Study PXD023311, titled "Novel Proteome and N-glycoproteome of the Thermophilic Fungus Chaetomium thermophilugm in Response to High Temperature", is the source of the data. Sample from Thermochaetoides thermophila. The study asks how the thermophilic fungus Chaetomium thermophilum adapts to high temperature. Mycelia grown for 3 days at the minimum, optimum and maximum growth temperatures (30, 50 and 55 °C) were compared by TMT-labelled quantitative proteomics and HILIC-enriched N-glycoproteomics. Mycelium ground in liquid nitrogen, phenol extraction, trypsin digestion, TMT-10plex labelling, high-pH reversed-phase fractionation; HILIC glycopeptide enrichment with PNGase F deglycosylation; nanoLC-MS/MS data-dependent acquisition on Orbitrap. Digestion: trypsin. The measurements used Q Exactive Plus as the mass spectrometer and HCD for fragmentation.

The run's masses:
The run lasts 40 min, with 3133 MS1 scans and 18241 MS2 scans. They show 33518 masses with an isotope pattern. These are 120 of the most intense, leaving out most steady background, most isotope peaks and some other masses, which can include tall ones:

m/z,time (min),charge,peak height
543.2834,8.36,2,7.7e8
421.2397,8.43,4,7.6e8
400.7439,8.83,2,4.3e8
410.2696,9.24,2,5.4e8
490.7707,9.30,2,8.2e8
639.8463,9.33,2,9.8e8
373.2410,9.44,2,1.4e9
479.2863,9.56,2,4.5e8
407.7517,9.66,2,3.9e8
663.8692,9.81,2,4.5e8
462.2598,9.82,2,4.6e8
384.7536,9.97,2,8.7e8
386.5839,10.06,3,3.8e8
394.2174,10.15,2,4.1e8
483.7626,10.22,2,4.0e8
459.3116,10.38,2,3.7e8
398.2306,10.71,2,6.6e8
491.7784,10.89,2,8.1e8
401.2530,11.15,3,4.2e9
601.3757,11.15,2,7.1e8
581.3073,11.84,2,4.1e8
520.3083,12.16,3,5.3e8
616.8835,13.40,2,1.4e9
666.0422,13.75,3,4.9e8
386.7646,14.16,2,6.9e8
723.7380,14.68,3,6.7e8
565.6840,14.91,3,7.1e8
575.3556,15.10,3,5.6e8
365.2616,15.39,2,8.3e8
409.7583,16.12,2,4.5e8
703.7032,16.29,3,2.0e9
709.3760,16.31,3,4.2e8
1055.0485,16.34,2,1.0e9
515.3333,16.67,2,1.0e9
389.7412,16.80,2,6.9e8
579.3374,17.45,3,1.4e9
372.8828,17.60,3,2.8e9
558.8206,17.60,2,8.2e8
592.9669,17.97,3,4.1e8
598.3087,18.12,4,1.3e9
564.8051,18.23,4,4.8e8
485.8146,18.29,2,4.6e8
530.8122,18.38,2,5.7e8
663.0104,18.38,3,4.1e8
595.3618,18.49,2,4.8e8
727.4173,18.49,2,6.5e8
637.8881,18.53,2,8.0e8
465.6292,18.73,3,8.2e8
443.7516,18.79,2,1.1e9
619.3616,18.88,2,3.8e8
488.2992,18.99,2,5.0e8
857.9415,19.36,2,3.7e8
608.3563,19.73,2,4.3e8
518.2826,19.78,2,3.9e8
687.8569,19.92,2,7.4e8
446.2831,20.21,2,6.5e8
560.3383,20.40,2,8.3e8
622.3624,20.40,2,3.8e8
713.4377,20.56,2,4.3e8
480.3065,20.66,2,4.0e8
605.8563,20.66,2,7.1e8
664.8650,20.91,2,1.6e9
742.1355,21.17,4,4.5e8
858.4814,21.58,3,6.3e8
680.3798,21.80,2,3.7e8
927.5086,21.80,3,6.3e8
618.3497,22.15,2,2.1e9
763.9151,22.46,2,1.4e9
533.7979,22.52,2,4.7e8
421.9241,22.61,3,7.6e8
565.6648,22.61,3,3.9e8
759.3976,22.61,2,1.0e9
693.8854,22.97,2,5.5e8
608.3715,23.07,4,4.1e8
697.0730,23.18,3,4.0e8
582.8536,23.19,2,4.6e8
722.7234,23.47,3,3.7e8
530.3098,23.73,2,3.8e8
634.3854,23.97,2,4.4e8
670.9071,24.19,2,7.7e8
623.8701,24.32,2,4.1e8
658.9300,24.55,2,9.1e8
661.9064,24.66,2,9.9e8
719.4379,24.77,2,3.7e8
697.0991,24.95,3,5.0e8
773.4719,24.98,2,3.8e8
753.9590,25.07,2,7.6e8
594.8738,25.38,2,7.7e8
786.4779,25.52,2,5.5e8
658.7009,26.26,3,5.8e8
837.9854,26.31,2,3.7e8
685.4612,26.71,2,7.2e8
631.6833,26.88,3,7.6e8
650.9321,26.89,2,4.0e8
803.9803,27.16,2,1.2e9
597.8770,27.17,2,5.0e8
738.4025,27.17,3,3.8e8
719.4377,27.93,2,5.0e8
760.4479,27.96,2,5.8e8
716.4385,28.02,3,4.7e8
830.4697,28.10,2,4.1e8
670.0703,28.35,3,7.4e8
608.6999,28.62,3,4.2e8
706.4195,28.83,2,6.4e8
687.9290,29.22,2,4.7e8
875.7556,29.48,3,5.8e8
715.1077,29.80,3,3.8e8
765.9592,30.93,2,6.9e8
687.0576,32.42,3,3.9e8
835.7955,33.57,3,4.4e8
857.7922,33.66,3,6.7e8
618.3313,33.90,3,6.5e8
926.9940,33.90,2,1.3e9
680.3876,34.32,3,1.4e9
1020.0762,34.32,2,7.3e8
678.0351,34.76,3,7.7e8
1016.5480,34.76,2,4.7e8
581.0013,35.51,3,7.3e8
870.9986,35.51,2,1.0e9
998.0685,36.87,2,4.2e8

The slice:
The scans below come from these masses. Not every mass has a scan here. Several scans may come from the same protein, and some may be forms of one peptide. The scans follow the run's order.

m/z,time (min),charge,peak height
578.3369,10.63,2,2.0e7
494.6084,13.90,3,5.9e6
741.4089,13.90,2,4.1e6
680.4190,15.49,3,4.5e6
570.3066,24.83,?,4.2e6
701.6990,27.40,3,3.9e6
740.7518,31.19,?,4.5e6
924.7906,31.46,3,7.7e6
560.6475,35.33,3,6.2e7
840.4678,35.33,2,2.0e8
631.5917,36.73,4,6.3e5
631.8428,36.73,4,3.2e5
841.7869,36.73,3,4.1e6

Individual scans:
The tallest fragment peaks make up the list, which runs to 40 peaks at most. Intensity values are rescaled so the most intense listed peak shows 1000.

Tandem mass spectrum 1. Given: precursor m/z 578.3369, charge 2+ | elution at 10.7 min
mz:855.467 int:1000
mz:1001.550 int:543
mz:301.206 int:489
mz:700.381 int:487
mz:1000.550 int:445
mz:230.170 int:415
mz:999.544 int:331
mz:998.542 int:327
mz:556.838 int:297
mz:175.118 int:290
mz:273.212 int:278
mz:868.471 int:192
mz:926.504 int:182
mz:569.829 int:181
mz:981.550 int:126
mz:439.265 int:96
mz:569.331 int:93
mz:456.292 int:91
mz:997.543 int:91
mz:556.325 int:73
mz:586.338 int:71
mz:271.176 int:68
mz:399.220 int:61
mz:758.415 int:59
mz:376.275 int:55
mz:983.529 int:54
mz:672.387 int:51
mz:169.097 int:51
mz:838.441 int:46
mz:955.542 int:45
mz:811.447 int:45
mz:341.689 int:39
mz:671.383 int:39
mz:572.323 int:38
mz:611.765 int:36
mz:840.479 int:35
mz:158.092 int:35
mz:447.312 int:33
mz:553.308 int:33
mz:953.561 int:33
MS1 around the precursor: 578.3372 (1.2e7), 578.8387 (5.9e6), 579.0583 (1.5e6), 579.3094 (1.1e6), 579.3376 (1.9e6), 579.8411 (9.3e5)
Peak identities: 158.092 y1-17 | 169.097 internal PA | 175.118 y1 | 230.170 whole tag | 271.176 y2-17 | 273.212 a1 | 301.206 b1 | 439.265 y4-17 | 456.292 y4 | 553.308 y5-17 | 569.331 p-18^2+ | 569.829 p-17^2+ | 586.338 b4 | 671.383 y6 | 672.387 a5 | 700.381 b5 | 758.415 y7 | 838.441 y8-17 | 840.479 a7 | 855.467 y8 | 868.471 b7 | 953.561 a8 | 981.550 b8
Candidate: [TMT6plex]-APSTNPALR (secure)

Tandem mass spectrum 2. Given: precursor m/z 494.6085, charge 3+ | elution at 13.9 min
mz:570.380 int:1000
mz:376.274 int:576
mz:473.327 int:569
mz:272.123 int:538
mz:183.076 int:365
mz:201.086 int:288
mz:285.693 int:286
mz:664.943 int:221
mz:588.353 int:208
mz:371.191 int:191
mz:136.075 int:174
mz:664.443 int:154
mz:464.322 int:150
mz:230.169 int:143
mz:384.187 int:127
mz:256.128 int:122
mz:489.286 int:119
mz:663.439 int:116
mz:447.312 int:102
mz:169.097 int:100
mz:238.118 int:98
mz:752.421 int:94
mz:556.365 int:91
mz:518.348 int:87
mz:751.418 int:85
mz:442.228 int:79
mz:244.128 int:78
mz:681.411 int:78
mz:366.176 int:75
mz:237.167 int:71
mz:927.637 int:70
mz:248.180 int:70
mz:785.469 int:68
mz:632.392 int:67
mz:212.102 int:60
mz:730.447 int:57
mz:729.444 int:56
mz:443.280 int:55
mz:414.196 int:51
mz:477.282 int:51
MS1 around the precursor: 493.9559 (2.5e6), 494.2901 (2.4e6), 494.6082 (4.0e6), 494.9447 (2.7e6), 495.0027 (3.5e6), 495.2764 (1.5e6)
Peak identities: 169.097 internal PA | 183.076 b2-18 | 201.086 b2 | 230.169 whole tag | 237.167 y2^2+ | 238.118 internal ASP-18 | 244.128 a3 | 256.128 internal ASP | 272.123 b3 | 285.693 y3^2+ | 371.191 b4 | 376.274 y1 | 384.187 internal PASQ | 442.228 b5 | 473.327 y2 | 477.282 y7^2+ | 570.380 y3 | 681.411 y4-17 | 785.469 y5
Candidate: [Acetyl]-SAAVASPASQPPK[TMT6plex] (secure)
Another precursor seems to contribute: [TMT6plex]-SATVYPNAAK[TMT6plex], charge 3, m/z 493.96; its peaks: 447.312 y2 | 489.286 b3 | 518.348 y3 | 588.353 b4 | 632.392 y4 | 729.444 y5 | 751.418 b5

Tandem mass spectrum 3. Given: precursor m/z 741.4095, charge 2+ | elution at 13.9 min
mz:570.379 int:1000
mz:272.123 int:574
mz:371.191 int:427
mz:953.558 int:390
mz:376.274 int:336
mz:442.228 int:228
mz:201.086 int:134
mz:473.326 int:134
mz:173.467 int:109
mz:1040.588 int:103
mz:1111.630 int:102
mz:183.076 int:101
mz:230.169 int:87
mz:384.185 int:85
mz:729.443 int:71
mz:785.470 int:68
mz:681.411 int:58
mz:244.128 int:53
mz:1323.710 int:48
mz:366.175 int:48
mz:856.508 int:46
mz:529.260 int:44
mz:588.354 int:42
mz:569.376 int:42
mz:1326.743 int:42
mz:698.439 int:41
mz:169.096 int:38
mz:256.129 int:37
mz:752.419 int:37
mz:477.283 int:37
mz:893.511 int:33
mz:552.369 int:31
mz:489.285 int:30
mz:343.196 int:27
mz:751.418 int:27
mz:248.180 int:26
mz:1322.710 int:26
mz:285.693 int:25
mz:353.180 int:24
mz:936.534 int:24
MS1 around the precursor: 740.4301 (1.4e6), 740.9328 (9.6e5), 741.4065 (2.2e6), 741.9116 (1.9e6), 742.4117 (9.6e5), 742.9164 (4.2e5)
The same neutral mass as scan 2, at another charge and at about the same time. Shared peaks include that scan's b3, b4, b5, y1, y2, y3, y5 and y7^2+.
Peak identities: 169.096 internal PA | 183.076 b2-18 | 201.086 b2 | 230.169 whole tag | 244.128 a3 | 256.129 internal ASP | 272.123 b3 | 343.196 a4 | 353.180 b4-18 | 371.191 b4 | 376.274 y1 | 384.185 internal PASQ | 442.228 b5 | 473.326 y2 | 477.283 y7^2+ | 529.260 b6 | 552.369 y3-18 | 570.379 y3 | 681.411 y4-17 | 698.439 y4 | 785.470 y5 | 856.508 y6 | 936.534 y7-17 | 953.558 y7 | 1040.588 y8 | 1111.630 y9
Candidate: [Acetyl]-SAAVASPASQPPK[TMT6plex] (secure)
Another precursor seems to contribute: [TMT6plex]-SATVYPNAAK[TMT6plex], charge 2, m/z 740.43; its peaks: 489.285 b3 | 588.354 b4 | 729.443 y5 | 751.418 b5

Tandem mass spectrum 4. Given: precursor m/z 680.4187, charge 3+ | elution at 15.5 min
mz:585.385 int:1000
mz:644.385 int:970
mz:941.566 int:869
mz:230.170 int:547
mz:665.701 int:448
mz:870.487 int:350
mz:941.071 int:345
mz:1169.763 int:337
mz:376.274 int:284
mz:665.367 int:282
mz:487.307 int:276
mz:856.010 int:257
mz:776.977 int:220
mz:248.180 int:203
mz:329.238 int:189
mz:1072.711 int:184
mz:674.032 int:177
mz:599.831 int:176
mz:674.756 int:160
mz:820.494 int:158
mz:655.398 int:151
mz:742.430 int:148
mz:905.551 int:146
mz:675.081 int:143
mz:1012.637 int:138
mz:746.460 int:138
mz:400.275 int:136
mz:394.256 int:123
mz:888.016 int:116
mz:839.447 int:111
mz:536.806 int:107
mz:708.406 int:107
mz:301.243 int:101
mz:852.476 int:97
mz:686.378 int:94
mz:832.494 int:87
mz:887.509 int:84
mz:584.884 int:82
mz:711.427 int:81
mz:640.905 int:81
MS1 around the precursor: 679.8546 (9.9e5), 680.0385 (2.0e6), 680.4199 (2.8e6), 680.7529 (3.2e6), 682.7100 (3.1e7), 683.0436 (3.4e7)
Peak identities: 230.170 whole tag | 301.243 a1 | 329.238 b1 | 376.274 y1 | 400.275 b2 | 487.307 b3 | 585.385 y6^2+ | 640.905 y7-17^2+ | 655.398 b5 | 711.427 b10^2+ | 742.430 b6 | 776.977 y10^2+ | 820.494 y11^2+ | 832.494 b12^2+ | 852.476 b7-18 | 856.010 y12^2+ | 870.487 b7 | 1072.711 y5 | 1169.763 y6
Candidate: [TMT6plex]-VASPASQPPK[TMT6plex]LEK[TMT6plex] (secure)

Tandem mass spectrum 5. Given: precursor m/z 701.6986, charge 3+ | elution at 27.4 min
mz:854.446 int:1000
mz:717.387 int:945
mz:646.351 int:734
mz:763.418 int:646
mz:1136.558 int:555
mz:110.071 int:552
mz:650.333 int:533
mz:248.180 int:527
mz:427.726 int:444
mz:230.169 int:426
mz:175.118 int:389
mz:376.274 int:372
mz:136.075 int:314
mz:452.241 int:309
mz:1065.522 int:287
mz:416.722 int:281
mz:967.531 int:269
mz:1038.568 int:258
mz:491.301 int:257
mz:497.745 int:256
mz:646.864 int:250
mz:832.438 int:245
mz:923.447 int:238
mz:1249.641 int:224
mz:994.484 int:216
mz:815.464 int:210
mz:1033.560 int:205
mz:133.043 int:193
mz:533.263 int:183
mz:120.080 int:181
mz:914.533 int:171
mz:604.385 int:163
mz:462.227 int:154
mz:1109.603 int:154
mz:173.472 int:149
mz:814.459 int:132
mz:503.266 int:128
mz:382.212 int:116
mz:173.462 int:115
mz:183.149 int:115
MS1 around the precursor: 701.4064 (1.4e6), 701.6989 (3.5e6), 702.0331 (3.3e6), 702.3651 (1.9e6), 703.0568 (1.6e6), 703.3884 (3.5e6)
Peak identities: 110.071 imm. H | 120.080 imm. F | 133.043 imm. C(cam) | 175.118 y1 | 230.169 whole tag | 427.726 y8^2+ | 503.266 b3 | 646.351 y6 | 650.333 b4 | 717.387 y7 | 763.418 b5 | 854.446 y8 | 923.447 b6 | 967.531 y9 | 994.484 b7 | 1038.568 y10 | 1065.522 b8 | 1109.603 y11 | 1136.558 b9 | 1249.641 b10
Candidate: [TMT6plex]-ADSFLC[Carbamidomethyl]AAAIHAGVISDR (secure)

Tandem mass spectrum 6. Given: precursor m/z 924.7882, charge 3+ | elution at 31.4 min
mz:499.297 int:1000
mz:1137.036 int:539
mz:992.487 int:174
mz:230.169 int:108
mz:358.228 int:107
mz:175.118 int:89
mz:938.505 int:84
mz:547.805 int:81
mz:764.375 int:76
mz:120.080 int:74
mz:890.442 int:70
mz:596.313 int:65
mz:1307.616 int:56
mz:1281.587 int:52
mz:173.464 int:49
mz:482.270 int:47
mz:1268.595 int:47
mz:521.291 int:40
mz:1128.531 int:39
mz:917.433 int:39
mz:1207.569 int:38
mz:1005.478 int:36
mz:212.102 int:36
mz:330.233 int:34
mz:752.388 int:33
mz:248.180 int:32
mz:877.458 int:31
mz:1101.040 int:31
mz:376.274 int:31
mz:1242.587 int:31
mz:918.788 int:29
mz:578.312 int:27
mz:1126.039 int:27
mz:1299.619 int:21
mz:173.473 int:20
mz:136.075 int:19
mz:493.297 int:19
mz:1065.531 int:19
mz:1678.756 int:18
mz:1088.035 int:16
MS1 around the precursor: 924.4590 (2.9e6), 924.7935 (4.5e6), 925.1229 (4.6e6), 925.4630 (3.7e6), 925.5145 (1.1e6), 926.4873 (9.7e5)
Peak identities: 120.080 imm. F | 136.075 imm. Y | 175.118 y1 | 212.102 internal PN | 230.169 whole tag | 330.233 a1 | 358.228 b1 | 482.270 y4-17 | 493.297 a2 | 499.297 y4 | 521.291 b2 | 547.805 y9^2+ | 578.312 b3 | 596.313 y5-18 | 752.388 y12^2+ | 764.375 b5 | 877.458 b6 | 890.442 y14^2+ | 917.433 b13^2+ | 918.788 p-17^3+ | 938.505 y8 | 992.487 b7 | 1126.039 y19^2+ | 1128.531 b17-17^2+ | 1137.036 b17^2+ | 1207.569 y20^2+ | 1242.587 b19^2+ | 1268.595 b9
Candidate: [TMT6plex]-QYGGELDFEFFDRPNLDPNIR selected as M+1 (secure)

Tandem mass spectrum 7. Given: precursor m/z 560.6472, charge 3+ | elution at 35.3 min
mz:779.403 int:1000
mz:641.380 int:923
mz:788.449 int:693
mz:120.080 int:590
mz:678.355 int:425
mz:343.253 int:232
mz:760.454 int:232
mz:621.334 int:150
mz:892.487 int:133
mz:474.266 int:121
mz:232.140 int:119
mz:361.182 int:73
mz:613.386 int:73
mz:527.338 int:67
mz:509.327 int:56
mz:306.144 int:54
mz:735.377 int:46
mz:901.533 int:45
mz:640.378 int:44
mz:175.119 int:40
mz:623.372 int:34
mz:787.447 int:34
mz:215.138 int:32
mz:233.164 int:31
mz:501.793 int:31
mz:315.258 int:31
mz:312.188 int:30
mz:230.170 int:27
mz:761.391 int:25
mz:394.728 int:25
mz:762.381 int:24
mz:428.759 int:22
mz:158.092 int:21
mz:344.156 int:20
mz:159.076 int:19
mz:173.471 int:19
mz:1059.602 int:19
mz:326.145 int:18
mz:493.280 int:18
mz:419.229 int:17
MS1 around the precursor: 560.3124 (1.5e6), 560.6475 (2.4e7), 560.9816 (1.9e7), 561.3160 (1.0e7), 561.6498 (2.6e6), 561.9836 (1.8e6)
Peak identities: 120.080 imm. F | 158.092 y1-17 | 159.076 internal TG | 175.119 y1 | 215.138 internal IT | 230.170 whole tag | 232.140 y2 | 306.144 internal TGF | 315.258 a1 | 343.253 b1 | 344.156 y3-17 | 361.182 y3 | 419.229 internal FITG | 474.266 y4 | 509.327 b3-18 | 527.338 b3 | 613.386 a4 | 621.334 y5 | 623.372 b4-18 | 641.380 b4 | 678.355 y6 | 760.454 a5 | 761.391 y7-18 | 762.381 y7-17 | 779.403 y7 | 788.449 b5 | 892.487 y8 | 901.533 b6 | 1059.602 b8
Candidate: [TMT6plex]-LPSNFITGFLEGR (secure)

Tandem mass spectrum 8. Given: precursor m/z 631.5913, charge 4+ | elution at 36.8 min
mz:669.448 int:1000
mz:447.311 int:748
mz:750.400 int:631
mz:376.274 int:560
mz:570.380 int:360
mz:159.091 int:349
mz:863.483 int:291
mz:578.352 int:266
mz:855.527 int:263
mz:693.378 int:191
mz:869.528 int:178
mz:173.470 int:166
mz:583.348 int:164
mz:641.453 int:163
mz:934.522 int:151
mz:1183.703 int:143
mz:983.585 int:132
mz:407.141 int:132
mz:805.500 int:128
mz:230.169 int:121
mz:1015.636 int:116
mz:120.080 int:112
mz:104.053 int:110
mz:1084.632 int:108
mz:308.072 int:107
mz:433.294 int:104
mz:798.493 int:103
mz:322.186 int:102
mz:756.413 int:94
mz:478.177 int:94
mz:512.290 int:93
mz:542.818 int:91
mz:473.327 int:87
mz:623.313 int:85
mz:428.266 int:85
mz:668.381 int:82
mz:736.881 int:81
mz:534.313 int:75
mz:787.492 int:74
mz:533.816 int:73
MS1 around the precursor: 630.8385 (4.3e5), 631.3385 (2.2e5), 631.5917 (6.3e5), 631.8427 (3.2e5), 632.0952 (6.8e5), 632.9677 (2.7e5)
Peak identities: 104.053 imm. M | 159.091 imm. W | 230.169 whole tag | 308.072 internal C[Carbamidomethyl]M[Oxidation] | 376.274 y1 | 407.141 internal VC[Carbamidomethyl]M[Oxidation] | 447.311 y2 | 478.177 internal C[Carbamidomethyl]M[Oxidation]VA | 570.380 b4 | 578.352 y3 | 641.453 a5 | 669.448 b5 | 693.378 y4 | 750.400 y5 | 855.527 b6 | 863.483 y6 | 934.522 y7 | 983.585 b7 | 1084.632 b8 | 1183.703 b9
Candidate: [TMT6plex]-IGLGVWQTVC[Carbamidomethyl]M[Oxidation]VALGDMAK[TMT6plex] (secure)

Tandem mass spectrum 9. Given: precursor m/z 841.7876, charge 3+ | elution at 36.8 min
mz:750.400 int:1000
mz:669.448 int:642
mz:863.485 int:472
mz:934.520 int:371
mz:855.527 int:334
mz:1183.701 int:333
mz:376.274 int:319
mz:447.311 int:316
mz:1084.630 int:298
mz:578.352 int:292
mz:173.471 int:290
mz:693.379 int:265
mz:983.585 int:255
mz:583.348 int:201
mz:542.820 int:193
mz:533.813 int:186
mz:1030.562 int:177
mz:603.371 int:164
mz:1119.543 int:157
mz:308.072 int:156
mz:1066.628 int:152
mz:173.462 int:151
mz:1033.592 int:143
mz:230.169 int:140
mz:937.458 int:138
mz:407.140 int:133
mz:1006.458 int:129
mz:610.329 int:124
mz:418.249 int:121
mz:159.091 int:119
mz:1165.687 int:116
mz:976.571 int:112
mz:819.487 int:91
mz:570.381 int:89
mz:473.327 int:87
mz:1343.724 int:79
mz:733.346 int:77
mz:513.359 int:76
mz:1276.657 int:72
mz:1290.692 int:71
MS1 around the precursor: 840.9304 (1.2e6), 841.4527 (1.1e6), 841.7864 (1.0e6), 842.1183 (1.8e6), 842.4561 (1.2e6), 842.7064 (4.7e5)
Same neutral mass as scan 8, at another charge and at about the same time. Recurring here: that scan's b9, y1, y2, y3, y4, y5, y6 and y7.
Peak identities: 159.091 imm. W | 230.169 whole tag | 308.072 internal C[Carbamidomethyl]M[Oxidation] | 376.274 y1 | 407.140 internal VC[Carbamidomethyl]M[Oxidation] | 447.311 y2 | 513.359 b3 | 570.381 b4 | 578.352 y3 | 669.448 b5 | 693.379 y4 | 750.400 y5 | 855.527 b6 | 863.485 y6 | 934.520 y7 | 983.585 b7 | 1033.592 y8 | 1066.628 b8-18 | 1084.630 b8 | 1165.687 b9-18 | 1183.701 b9 | 1276.657 y10-64 | 1343.724 b10
Candidate: [TMT6plex]-IGLGVWQTVC[Carbamidomethyl]M[Oxidation]VALGDMAK[TMT6plex] (secure)

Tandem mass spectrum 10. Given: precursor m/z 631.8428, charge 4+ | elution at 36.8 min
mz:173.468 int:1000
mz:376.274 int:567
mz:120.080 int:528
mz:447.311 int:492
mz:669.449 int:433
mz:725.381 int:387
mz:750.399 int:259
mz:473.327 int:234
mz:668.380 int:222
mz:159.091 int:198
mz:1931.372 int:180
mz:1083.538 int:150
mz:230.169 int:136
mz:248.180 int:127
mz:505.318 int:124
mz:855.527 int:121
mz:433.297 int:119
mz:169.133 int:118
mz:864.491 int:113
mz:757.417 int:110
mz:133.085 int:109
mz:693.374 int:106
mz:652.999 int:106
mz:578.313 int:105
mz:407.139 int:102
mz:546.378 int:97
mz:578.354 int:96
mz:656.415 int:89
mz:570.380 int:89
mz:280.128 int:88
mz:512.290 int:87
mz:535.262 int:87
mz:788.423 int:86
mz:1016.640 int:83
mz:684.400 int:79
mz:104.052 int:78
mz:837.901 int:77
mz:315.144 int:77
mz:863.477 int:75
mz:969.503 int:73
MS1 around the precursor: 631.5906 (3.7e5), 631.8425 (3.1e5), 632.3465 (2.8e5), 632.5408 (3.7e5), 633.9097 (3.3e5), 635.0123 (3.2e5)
Peak identities: 104.052 imm. M | 159.091 imm. W | 230.169 whole tag | 376.274 y1 | 407.139 internal VC[Carbamidomethyl]M[Oxidation] | 447.311 y2 | 570.380 b4 | 578.354 y3 | 669.449 b5 | 693.374 y4 | 750.399 y5 | 855.527 b6 | 863.477 y6
Candidate: [TMT6plex]-IGLGVWQTVC[Carbamidomethyl]M[Oxidation]VALGDMAK[TMT6plex] selected as M+1 (secure)

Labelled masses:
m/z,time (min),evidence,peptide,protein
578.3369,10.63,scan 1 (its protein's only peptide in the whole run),[TMT6plex]-APSTNPALR,Mitochondrial import inner membrane translocase subunit TIM54 (G0S6N2) (rests on one peptide)
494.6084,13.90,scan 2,[Acetyl]-SAAVASPASQPPK[TMT6plex],Putative mitochondrial carrier protein (G0S028)
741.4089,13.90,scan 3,[Acetyl]-SAAVASPASQPPK[TMT6plex],Putative mitochondrial carrier protein (G0S028)
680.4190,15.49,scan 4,[TMT6plex]-VASPASQPPK[TMT6plex]LEK[TMT6plex],Putative mitochondrial carrier protein (G0S028)
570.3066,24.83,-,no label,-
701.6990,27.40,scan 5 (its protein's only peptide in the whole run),[TMT6plex]-ADSFLC[Carbamidomethyl]AAAIHAGVISDR,LCCL domain-containing protein (G0SGK5) (rests on one peptide)
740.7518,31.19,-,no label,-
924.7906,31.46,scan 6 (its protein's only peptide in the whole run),[TMT6plex]-QYGGELDFEFFDRPNLDPNIR selected as M+1,CRAL-TRIO domain-containing protein (G0S7Y8) (rests on one peptide)
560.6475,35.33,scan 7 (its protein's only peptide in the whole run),[TMT6plex]-LPSNFITGFLEGR,NADH-ubiquinone oxidoreductase B14 subunit-like protein (G0S4Q3) (rests on one peptide)
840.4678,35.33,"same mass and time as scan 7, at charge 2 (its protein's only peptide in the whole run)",[TMT6plex]-LPSNFITGFLEGR,NADH-ubiquinone oxidoreductase B14 subunit-like protein (G0S4Q3) (rests on one peptide)
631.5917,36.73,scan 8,[TMT6plex]-IGLGVWQTVC[Carbamidomethyl]M[Oxidation]VALGDMAK[TMT6plex],Putative mitochondrial carrier protein (G0S028)
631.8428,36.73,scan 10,[TMT6plex]-IGLGVWQTVC[Carbamidomethyl]M[Oxidation]VALGDMAK[TMT6plex] selected as M+1,Putative mitochondrial carrier protein (G0S028)
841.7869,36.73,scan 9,[TMT6plex]-IGLGVWQTVC[Carbamidomethyl]M[Oxidation]VALGDMAK[TMT6plex],Putative mitochondrial carrier protein (G0S028)

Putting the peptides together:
- Scans 2, 3, 4, 8, 9 and 10: 3 peptides of Putative mitochondrial carrier protein (CTHT_0008520, G0S028, Chaetomium thermophilum). These scans cover residues 2-17 and 282-300 of its 315 residues.